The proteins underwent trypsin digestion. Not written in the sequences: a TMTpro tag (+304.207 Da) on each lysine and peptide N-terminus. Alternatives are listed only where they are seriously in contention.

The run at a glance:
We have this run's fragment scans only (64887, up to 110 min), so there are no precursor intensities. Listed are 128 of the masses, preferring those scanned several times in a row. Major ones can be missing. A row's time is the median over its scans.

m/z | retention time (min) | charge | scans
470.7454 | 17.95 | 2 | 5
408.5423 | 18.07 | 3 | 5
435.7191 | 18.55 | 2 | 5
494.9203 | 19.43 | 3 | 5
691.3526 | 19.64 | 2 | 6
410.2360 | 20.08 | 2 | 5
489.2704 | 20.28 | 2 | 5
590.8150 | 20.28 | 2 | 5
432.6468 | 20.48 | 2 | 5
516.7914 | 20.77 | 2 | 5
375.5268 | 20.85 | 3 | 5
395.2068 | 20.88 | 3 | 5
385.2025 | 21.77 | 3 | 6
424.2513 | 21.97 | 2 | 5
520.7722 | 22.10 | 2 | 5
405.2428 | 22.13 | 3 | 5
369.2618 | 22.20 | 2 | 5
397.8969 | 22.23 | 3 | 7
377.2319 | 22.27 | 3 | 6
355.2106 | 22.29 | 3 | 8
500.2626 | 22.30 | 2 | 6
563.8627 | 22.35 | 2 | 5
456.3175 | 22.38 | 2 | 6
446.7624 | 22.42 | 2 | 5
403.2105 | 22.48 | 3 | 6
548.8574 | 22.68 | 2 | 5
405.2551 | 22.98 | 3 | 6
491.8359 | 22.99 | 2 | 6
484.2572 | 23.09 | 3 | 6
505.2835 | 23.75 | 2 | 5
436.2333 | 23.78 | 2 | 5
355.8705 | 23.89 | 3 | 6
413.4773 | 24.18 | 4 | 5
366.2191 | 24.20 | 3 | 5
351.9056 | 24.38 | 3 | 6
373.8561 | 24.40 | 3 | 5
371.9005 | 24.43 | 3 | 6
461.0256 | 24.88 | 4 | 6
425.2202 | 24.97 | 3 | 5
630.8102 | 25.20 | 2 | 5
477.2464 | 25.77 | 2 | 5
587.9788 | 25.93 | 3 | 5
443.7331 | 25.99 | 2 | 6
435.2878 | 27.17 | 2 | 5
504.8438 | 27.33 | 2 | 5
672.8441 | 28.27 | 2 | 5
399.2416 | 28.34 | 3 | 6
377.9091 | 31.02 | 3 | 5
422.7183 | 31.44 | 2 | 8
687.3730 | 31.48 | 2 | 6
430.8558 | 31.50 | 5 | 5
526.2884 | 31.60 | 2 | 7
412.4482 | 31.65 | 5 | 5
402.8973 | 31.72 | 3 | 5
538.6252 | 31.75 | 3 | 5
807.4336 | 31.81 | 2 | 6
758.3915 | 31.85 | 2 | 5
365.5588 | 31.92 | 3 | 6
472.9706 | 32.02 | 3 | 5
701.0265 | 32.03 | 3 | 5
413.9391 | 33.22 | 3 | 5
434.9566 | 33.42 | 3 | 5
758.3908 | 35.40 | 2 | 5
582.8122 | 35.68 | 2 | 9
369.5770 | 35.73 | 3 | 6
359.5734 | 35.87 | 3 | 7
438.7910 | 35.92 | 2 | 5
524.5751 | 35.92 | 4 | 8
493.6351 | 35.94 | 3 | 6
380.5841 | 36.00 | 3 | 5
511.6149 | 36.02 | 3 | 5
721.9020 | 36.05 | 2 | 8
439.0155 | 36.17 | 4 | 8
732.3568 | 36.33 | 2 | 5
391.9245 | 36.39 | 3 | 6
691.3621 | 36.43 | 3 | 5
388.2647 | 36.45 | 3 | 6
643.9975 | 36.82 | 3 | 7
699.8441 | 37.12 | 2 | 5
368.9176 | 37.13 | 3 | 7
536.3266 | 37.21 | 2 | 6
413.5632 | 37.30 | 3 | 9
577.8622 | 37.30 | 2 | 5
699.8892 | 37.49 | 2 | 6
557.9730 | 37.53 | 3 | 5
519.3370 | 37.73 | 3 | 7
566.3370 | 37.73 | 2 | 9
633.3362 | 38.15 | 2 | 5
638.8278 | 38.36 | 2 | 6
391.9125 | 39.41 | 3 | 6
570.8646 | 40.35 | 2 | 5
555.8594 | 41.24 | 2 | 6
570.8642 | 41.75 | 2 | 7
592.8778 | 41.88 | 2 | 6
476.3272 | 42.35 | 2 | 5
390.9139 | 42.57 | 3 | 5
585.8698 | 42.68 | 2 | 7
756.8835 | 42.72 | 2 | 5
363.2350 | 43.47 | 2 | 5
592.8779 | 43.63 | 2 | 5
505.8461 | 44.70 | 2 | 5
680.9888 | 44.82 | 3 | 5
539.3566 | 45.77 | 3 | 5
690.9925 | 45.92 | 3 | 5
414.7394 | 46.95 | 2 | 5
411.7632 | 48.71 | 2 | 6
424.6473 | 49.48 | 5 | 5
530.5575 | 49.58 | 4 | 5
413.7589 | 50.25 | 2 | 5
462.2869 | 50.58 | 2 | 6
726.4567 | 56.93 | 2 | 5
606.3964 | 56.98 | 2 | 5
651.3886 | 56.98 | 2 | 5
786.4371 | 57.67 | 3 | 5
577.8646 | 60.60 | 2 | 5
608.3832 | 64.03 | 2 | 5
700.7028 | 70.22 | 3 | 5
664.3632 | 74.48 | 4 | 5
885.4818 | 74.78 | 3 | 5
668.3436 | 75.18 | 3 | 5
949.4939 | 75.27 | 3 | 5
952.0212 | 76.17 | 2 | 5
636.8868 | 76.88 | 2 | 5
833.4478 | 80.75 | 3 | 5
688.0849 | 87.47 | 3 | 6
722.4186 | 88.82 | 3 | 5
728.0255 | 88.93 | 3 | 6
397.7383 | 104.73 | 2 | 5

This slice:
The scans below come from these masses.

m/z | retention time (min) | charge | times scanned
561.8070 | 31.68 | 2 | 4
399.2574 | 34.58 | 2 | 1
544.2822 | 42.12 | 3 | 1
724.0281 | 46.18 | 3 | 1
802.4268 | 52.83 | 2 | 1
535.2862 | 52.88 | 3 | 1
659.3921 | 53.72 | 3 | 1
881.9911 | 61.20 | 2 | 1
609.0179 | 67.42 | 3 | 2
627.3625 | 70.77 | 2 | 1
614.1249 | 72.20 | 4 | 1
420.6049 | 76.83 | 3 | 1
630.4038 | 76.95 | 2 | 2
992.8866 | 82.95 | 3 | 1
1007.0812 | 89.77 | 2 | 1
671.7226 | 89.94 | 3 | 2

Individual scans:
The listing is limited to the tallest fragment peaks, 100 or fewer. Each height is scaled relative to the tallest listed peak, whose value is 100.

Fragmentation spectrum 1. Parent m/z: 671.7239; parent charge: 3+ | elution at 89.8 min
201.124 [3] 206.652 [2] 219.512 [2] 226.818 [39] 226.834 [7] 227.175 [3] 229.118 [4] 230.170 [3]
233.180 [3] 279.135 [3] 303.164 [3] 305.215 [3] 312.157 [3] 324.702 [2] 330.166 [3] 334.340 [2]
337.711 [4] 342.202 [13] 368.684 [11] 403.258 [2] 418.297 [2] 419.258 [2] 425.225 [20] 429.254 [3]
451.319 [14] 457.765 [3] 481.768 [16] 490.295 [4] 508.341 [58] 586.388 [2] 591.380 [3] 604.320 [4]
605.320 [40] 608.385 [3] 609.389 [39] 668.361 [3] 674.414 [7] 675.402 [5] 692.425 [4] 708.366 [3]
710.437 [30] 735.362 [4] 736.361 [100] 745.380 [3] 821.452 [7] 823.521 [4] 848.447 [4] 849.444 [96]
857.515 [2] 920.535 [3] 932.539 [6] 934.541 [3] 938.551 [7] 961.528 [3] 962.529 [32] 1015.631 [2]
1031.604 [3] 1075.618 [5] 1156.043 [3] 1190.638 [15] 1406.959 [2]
Fragment ions:
451.319 y1 +K
508.341 y2 +G
609.389 y3 +T
710.437 y4 +T
823.521 y5 +L
938.551 y6 +D
419.258 b1 +N
490.295 b2 +A
605.320 b3 +D
736.361 b4 +M
849.444 b5 +L
962.529 b6 +L
1075.618 b7 +L
1190.638 b8 +D
591.380 y3-18
692.425 y4-18
403.258 y5-18^2
920.535 y6-18
708.366 a4
821.452 a5
934.541 a6
201.124 internal-LD-28
227.175 internal-LL
229.118 internal-LD
312.157 internal-DLT-18
330.166 internal-DLT
342.202 internal-LLD
305.215 whole tag
Peptide: NADMLLLDLTTGK
Assignment confidence: 99%
Not ruled out: none

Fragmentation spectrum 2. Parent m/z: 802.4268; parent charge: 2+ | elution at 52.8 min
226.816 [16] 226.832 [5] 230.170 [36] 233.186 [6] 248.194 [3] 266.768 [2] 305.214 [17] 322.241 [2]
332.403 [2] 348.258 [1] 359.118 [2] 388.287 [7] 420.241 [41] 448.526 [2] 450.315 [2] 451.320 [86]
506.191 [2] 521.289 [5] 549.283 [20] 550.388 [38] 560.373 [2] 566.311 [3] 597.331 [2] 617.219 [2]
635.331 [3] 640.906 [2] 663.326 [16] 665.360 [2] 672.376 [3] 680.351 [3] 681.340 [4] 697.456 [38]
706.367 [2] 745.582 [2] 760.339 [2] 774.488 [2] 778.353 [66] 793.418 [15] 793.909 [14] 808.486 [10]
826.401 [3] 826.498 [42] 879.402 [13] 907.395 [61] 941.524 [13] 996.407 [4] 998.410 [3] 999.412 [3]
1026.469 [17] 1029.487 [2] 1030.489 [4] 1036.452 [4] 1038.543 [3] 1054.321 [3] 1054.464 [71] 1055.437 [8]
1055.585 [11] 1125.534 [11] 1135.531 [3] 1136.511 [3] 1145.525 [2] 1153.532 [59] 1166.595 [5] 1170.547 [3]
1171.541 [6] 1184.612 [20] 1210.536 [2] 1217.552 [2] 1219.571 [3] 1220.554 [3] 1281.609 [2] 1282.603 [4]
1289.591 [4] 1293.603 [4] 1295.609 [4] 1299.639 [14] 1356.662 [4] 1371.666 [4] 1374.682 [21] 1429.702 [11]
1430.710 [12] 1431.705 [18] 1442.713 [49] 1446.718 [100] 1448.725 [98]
Fragment ions:
451.320 y1 +K
550.388 y2 +V
697.456 y3 +F
826.498 y4 +E
941.524 y5 +D
1184.612 y7 +EN
420.241 b1 +D
549.283 b2 +E
663.326 b3 +N
778.353 b4 +D
907.395 b5 +E
1054.464 b6 +F
1153.532 b7 +V
808.486 y4-18
1038.543 y6-17
1166.595 y7-18
760.339 b4-18
1036.452 b6-18
1135.531 b7-18
1136.511 b7-17
521.289 a2
635.331 a3
879.402 a5
1026.469 a6
1125.534 a7
793.418 p-18^2
793.909 p-17^2
359.118 internal-END
506.191 internal-NDEF
305.214 whole tag
Peptide: DENDEFVK
Assignment confidence: 99%
Not ruled out: none

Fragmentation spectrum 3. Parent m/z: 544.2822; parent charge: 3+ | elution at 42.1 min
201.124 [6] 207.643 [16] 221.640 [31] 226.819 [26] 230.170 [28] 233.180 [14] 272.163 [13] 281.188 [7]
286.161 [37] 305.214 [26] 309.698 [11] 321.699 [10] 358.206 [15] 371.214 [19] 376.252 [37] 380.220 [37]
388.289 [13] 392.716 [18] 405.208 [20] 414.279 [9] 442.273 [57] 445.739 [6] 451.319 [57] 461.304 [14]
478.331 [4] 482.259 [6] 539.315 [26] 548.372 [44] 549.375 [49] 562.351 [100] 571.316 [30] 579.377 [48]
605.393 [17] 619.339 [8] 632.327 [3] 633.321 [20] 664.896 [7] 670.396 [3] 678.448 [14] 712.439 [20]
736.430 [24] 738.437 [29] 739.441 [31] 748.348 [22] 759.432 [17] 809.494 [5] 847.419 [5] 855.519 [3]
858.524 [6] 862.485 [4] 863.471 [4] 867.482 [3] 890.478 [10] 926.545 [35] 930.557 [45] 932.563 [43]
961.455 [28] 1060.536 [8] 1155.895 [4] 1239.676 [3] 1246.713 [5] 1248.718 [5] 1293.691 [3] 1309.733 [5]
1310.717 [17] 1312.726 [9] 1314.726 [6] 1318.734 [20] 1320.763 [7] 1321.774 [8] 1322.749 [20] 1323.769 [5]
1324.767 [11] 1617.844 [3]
Fragment ions:
405.208 y3 +TER
633.321 y5 +ID
748.348 y6 +D
847.419 y7 +V
961.455 y9 +GG
1060.536 y10 +V
442.273 b1 +H
221.640 b1^2
571.316 b2 +E
286.161 b2^2
392.716 b5^2 +VGG
414.279 a1
305.214 whole tag
Peptide: HEVGGVDIDTER
Assignment confidence: 99%
Not ruled out: none

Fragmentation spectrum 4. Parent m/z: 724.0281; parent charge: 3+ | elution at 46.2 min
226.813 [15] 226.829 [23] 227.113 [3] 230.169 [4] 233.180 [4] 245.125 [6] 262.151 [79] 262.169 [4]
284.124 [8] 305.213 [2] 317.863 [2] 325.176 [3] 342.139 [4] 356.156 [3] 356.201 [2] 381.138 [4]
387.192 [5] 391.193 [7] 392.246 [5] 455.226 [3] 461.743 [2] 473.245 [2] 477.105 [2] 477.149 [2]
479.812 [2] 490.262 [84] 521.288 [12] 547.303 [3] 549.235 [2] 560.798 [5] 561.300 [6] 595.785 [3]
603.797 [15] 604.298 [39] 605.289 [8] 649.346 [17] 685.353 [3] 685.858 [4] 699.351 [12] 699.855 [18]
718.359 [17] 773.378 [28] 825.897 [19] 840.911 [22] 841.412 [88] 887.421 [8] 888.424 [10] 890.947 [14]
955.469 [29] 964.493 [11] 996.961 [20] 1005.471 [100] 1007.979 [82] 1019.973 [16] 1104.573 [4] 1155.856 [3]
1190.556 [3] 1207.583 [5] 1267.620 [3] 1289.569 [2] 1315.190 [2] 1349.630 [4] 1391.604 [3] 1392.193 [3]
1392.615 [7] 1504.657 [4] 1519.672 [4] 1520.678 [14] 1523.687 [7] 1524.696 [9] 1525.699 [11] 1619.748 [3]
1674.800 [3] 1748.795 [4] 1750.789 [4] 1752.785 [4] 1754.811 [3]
Fragment ions:
262.151 y2 +SR
391.193 y3 +E
490.262 y4 +V
605.289 y5 +D
773.378 y7 +PA
387.192 y7^2
887.421 y8 +N
603.797 y10^2 +RY
392.246 b1 +S
521.288 b2 +E
649.346 b3 +Q
964.493 b6 +LSD
560.798 b7^2 +R
699.351 b9^2 +YN
840.911 b12^2 +PAD
245.125 y2-17
718.359 p-17^3
284.124 internal-PAD
305.213 whole tag
561.300 b7^2+i
699.855 b9^2+i
Peptide: SEQLSDRYNPADVESR
Assignment confidence: 99%
Not ruled out: none

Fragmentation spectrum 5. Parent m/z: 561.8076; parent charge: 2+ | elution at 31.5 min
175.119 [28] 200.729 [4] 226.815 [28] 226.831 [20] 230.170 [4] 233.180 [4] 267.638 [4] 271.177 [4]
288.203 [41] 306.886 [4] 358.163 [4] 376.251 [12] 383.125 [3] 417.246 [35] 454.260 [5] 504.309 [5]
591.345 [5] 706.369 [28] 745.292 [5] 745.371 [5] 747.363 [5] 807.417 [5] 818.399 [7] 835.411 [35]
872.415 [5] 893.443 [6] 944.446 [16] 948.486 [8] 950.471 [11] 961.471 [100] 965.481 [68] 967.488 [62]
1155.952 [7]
Fragment ions:
175.119 y1 +R
288.203 y2 +L
417.246 y3 +E
747.363 y6 +QSD
376.251 b1 +A
504.309 b2 +Q
591.345 b3 +S
706.369 b4 +D
835.411 b5 +E
948.486 b6 +L
271.177 y2-17
807.417 a5
358.163 internal-DEL
Peptide: AQSDELR
Assignment confidence: 99%
Not ruled out: none

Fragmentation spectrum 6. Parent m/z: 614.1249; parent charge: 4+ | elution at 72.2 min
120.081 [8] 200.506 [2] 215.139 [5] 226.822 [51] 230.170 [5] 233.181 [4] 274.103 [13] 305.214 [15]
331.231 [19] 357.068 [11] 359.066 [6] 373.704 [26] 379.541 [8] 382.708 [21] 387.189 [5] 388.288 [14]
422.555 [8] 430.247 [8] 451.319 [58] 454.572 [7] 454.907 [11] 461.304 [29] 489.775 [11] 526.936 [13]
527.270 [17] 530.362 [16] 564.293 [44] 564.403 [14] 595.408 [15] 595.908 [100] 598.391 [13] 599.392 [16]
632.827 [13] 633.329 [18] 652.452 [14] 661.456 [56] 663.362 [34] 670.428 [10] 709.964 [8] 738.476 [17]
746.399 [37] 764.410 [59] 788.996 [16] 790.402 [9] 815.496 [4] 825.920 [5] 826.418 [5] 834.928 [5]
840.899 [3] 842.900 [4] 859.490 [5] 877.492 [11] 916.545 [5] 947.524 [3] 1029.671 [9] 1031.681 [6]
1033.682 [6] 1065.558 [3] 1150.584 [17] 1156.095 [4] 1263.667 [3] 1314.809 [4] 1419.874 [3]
Fragment ions:
451.319 y1 +K
564.403 y2 +L
661.456 y3 +P
331.231 y3^2
595.908 y5^2 +PK
652.452 y6^2 +L
709.964 y7^2 +D
738.476 y8^2 +G
788.996 y9^2 +T
564.293 b3 +SGD
663.362 b4 +V
764.410 b5 +T
877.492 b6 +L
1150.584 b9 +TGD
1263.667 b10 +L
746.399 b5-18
859.490 b6-18
215.139 internal-TL
274.103 internal-TGD
387.189 internal-LTGD
530.362 internal-PK
305.214 whole tag
Peptide: SGDVTLTGDLPKPLK
Assignment confidence: 99%
Not ruled out: none

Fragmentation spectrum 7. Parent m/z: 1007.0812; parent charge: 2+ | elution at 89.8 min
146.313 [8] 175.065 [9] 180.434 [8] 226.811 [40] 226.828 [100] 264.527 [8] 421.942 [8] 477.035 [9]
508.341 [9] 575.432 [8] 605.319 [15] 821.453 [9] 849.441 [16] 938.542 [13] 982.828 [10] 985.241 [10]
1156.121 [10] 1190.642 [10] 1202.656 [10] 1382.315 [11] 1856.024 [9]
The same neutral mass as scan 1, at another charge and at about the same time. The peaks in common include that scan's b3, b5, b8, y2 and y6.
Fragment ions:
508.341 y2 +GK
938.542 y6
605.319 b3 +NAD
849.441 b5 +ML
1190.642 b8 +LLD
821.453 a5
Peptide: NADMLLLDLTTGK
Assignment confidence: 90%
Not ruled out: none

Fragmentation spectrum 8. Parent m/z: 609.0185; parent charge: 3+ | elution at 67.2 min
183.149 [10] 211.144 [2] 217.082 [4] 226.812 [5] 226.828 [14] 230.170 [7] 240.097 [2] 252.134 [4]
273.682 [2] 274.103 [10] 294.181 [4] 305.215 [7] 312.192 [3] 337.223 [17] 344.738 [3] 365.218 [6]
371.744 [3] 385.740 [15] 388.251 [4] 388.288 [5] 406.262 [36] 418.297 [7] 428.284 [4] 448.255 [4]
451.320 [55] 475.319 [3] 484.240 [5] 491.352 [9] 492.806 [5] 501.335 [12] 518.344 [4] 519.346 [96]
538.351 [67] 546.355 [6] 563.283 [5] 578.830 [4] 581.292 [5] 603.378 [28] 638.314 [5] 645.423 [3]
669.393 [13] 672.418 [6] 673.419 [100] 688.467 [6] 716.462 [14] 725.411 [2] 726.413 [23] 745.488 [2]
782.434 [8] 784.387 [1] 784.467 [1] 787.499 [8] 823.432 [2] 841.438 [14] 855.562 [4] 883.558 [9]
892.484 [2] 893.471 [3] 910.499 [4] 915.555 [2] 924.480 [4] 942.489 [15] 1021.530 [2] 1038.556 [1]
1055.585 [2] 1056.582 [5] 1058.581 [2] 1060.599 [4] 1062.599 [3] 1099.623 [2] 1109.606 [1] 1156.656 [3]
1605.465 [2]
Fragment ions:
451.320 y1 +K
538.351 y2 +S
669.393 y3 +M
726.413 y4 +G
841.438 y5 +D
942.489 y6 +T
406.262 b1 +T
519.346 b2 +I
673.419 b4 +PG
883.558 b6 +PI
1099.623 b8 +TD
1156.656 b9 +G
823.432 y5-18
924.480 y6-18
501.335 b2-18
491.352 a2
645.423 a4
855.562 a6
183.149 internal-IP-28
211.144 internal-IP
217.082 internal-TD
252.134 internal-PGP
274.103 internal-TDG
294.181 internal-PIT-18
312.192 internal-PIT
365.218 internal-IPGP
484.240 internal-PITDG
581.292 internal-PGPITD
305.215 whole tag
Peptide: TIPGPITDGMSK
Assignment confidence: 99%
Not ruled out: none

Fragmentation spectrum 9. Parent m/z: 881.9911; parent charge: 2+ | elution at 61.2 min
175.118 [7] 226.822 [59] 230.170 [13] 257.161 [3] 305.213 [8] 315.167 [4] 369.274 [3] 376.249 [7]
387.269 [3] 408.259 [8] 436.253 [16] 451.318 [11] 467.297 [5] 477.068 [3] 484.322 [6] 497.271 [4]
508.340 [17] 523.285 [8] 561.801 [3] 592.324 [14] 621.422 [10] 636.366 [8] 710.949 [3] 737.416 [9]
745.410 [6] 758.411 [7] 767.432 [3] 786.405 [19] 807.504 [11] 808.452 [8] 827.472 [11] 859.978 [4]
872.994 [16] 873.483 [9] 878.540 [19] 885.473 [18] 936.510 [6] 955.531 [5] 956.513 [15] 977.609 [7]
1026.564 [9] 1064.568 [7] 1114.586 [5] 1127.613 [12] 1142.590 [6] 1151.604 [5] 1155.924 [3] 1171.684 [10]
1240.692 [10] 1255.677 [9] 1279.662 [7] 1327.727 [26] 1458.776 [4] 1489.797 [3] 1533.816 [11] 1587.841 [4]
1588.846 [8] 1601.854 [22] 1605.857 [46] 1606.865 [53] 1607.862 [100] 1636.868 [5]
Fragment ions:
175.118 y1 +R
387.269 y3 +LV
484.322 y4 +P
827.472 y8
955.531 y9 +Q
1026.564 y10 +A
1127.613 y11 +T
1240.692 y12 +L
1327.727 y13 +S
436.253 b1 +M
523.285 b2 +S
636.366 b3 +L
737.416 b4 +T
808.452 b5 +A
936.510 b6 +Q
1064.568 b8 +GA
1151.604 b9 +S
1279.662 b10 +Q
1489.797 b12 +PL
257.161 y2-17
467.297 y4-17
408.259 a1
873.483 p-17^2
305.213 whole tag
Peptide: MSLTAQGASQPLVR
Assignment confidence: 99%
Not ruled out: none

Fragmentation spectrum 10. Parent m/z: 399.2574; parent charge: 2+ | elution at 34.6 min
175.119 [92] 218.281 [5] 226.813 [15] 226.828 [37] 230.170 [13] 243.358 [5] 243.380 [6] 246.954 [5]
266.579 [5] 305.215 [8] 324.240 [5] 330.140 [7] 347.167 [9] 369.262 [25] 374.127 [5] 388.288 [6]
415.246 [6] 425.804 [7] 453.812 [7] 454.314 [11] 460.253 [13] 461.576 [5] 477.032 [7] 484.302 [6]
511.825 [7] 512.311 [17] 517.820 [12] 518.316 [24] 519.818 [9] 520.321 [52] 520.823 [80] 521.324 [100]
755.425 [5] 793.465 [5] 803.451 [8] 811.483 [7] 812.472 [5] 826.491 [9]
Fragment ions: no ion series assigned
Peptide: no confident match

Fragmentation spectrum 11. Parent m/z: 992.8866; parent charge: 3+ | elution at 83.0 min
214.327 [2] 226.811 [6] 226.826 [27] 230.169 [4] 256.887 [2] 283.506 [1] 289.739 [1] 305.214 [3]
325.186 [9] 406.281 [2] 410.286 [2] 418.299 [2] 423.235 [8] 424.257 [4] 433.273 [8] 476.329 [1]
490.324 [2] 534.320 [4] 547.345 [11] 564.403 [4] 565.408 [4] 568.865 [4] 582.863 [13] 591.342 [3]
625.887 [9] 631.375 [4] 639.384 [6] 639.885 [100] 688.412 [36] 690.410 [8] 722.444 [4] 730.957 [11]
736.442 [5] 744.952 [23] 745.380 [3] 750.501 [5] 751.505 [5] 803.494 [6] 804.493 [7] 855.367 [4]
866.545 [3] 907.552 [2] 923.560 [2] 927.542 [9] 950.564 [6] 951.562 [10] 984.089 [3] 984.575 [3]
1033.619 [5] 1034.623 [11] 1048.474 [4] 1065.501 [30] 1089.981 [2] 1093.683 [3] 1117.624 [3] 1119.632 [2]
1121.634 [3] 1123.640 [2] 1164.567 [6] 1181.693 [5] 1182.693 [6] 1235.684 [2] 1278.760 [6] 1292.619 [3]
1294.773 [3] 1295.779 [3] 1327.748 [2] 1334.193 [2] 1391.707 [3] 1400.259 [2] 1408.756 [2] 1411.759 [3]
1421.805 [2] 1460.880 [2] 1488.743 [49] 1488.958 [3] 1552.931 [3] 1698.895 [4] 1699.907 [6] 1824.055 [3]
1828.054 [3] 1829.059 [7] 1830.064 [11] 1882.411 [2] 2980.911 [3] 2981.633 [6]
Fragment ions:
423.235 y3 +TFR
855.367 y7
1065.501 y9 +PI
1164.567 y10 +V
1292.619 y11 +Q
1391.707 y12 +V
1488.743 y13 +P
1698.895 y15 +PI
490.324 b3^2 +EKL
1093.683 b4 +N
547.345 b4^2
582.863 b5^2 +A
1278.760 b6 +N
639.885 b6^2
688.412 b7^2 +P
744.952 b8^2 +I
1048.474 y9-17
631.375 b6-17^2
736.442 b8-17^2
325.186 internal-NPI
424.257 internal-PVQV
305.214 whole tag
1699.907 y15+i
Peptide: EKLNANPIPVQVPIGMEDTFR
Assignment confidence: 99%
Not ruled out: none
Likely interfering peptide: QTGVIFPADSVKL, 2+, precursor 992.09. Ions: b2 534.320, y2 564.403, b3 591.342, b4 690.410, y4 750.501, b5 803.494, b6 950.564, y7 1033.619

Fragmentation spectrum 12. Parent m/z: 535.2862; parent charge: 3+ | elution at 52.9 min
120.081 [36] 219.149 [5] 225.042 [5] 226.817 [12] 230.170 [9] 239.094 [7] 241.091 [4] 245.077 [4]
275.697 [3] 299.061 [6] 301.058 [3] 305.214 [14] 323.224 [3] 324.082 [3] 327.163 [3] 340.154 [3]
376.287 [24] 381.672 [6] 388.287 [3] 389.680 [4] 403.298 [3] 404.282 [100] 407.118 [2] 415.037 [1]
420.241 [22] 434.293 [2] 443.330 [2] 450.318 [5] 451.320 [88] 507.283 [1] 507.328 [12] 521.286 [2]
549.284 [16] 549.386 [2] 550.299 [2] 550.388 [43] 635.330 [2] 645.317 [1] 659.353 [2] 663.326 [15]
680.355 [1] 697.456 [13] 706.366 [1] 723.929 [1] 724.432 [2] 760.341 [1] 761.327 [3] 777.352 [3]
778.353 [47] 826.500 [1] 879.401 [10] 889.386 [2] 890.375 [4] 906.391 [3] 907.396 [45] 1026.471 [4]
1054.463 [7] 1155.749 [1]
The same neutral mass as scan 2, at another charge and at about the same time. Shared peaks include that scan's b3, b4, b5, b6, y1, y2, y3 and y4.
Fragment ions:
451.320 y1 +K
550.388 y2 +V
275.697 y2^2
697.456 y3 +F
826.500 y4 +E
420.241 b1 +D
549.284 b2 +E
663.326 b3 +N
778.353 b4 +D
907.396 b5 +E
1054.463 b6 +F
434.293 y1-17
645.317 b3-18
760.341 b4-18
761.327 b4-17
889.386 b5-18
890.375 b5-17
521.286 a2
635.330 a3
879.401 a5
1026.471 a6
245.077 internal-DE
120.081 immonium F
305.214 whole tag
Peptide: DENDEFVK
Assignment confidence: 99%
Not ruled out: none

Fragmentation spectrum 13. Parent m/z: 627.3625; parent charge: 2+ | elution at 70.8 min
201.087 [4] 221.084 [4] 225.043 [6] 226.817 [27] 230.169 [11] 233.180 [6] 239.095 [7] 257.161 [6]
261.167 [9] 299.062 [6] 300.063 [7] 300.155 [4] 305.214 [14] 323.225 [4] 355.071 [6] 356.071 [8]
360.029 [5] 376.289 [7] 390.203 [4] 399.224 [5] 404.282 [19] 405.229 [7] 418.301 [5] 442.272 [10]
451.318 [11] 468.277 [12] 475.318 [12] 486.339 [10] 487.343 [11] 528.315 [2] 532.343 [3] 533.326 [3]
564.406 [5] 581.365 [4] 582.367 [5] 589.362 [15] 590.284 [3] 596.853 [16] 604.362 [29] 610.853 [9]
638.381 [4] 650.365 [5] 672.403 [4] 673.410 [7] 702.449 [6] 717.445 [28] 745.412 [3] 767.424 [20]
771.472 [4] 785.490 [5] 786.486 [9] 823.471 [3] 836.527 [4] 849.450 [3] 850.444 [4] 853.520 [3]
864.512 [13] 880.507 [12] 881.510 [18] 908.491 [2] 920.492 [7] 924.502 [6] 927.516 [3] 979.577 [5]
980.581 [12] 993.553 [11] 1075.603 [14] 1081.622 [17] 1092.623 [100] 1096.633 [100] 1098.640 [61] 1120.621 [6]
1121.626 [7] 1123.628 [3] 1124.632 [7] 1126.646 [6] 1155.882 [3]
Fragment ions:
390.203 y4
650.365 y6 +IF
418.301 b1 +L
533.326 b2 +N(+0.98)
604.362 b3 +A
717.445 b4 +I
864.512 b5 +F
305.214 whole tag
Peptide: LN(+0.98)AIFGASR
Assignment confidence: 40%
Not ruled out: none

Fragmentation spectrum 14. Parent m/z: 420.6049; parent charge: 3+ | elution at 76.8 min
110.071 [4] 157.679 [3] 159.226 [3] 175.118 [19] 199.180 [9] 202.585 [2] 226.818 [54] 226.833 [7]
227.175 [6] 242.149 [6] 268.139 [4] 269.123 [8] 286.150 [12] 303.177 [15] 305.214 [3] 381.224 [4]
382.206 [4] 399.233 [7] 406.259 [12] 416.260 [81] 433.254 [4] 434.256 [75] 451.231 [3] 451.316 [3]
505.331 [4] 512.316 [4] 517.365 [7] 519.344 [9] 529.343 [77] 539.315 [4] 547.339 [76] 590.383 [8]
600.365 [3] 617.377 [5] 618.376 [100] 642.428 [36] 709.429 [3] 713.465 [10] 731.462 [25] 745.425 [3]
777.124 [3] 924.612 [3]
Fragment ions:
175.118 y1 +R
303.177 y2 +Q
416.260 y3 +L
529.343 y4 +I
642.428 y5 +L
713.465 y6 +A
434.256 b1 +E
547.339 b2 +I
618.376 b3 +A
731.462 b4 +L
286.150 y2-17
399.233 y3-17
512.316 y4-17
600.365 b3-18
406.259 a1
519.344 a2
590.383 a3
199.180 internal-LI-28
227.175 internal-LI
242.149 internal-LQ
305.214 whole tag
Peptide: EIALILQR
Assignment confidence: 50%
Not ruled out: EIAIILQR 50%

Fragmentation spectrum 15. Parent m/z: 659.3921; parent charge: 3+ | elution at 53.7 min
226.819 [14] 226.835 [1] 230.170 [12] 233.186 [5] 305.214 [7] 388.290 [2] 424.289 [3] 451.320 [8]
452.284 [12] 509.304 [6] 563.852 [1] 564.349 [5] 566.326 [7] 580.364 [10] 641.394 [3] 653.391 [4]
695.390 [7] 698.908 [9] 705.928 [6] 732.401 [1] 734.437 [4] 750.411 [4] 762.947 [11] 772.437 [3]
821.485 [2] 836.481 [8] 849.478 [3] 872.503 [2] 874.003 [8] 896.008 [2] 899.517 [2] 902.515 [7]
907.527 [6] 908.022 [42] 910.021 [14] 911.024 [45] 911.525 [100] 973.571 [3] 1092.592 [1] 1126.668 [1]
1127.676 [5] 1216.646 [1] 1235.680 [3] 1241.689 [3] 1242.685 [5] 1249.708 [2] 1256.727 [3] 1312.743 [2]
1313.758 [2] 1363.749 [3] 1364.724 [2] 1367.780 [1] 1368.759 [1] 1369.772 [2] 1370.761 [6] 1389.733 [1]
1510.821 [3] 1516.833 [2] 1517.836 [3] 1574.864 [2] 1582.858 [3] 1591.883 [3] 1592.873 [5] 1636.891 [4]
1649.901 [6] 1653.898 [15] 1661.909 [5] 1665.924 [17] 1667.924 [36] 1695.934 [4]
Fragment ions:
451.320 y1 +K
580.364 y2 +E
695.390 y3 +D
564.349 y4^2 +K
705.928 y7^2 +PSV
734.437 y8^2 +G
762.947 y9^2 +G
452.284 b1 +F
509.304 b2 +G
566.326 b3 +G
750.411 b5 +PS
849.478 b6 +V
641.394 b7^2 +K
698.908 b8^2 +D
732.401 b5-18
424.289 a1
821.485 a6
653.391 p-18^3
305.214 whole tag
Peptide: FGGPSVKDEK
Assignment confidence: 99%
Not ruled out: none

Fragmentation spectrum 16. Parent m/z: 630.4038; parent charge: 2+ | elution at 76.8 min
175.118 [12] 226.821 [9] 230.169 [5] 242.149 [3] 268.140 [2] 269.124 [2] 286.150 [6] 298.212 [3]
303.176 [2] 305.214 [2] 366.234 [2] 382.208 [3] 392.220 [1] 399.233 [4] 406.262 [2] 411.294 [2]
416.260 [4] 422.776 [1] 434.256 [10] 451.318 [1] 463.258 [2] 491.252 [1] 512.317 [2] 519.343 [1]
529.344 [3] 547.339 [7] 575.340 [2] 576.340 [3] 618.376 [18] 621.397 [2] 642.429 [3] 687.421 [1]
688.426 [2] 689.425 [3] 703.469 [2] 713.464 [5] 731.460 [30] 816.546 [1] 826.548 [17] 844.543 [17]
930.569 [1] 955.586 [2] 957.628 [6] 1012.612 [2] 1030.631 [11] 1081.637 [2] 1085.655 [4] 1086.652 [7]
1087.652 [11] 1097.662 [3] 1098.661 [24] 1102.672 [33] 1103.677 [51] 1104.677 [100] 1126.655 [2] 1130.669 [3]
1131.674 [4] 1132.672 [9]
Fragment ions:
175.118 y1 +R
303.176 y2 +Q
416.260 y3 +L
529.344 y4 +I
642.429 y5 +L
713.464 y6 +A
826.548 y7 +I
434.256 b1 +E
547.339 b2 +I
618.376 b3 +A
731.460 b4 +L
844.543 b5 +I
957.628 b6 +L
286.150 y2-17
399.233 y3-17
512.317 y4-17
406.262 a1
519.343 a2
703.469 a4
816.546 a5
621.397 p-18^2
298.212 internal-IAL
411.294 internal-IALI
305.214 whole tag
Peptide: EIALILQR
Assignment confidence: 50%
Not ruled out: EIAIILQR 50%

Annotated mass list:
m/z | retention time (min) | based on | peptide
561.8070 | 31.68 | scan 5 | AQSDELR
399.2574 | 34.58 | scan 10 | no label
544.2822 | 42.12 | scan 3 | HEVGGVDIDTER
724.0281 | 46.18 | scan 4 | SEQLSDRYNPADVESR
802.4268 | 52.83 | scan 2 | DENDEFVK
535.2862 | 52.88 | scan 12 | DENDEFVK
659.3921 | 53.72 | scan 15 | FGGPSVKDEK
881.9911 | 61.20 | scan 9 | MSLTAQGASQPLVR
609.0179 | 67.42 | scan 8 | TIPGPITDGMSK
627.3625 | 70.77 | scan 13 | LN(+0.98)AIFGASR (only a guess)
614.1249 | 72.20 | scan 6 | SGDVTLTGDLPKPLK
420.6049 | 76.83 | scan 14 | EIALILQR (I or L uncertain)
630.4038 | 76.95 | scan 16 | EIALILQR (I or L uncertain)
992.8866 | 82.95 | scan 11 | EKLNANPIPVQVPIGMEDTFR
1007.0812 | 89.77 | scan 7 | NADMLLLDLTTGK
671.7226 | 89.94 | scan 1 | NADMLLLDLTTGK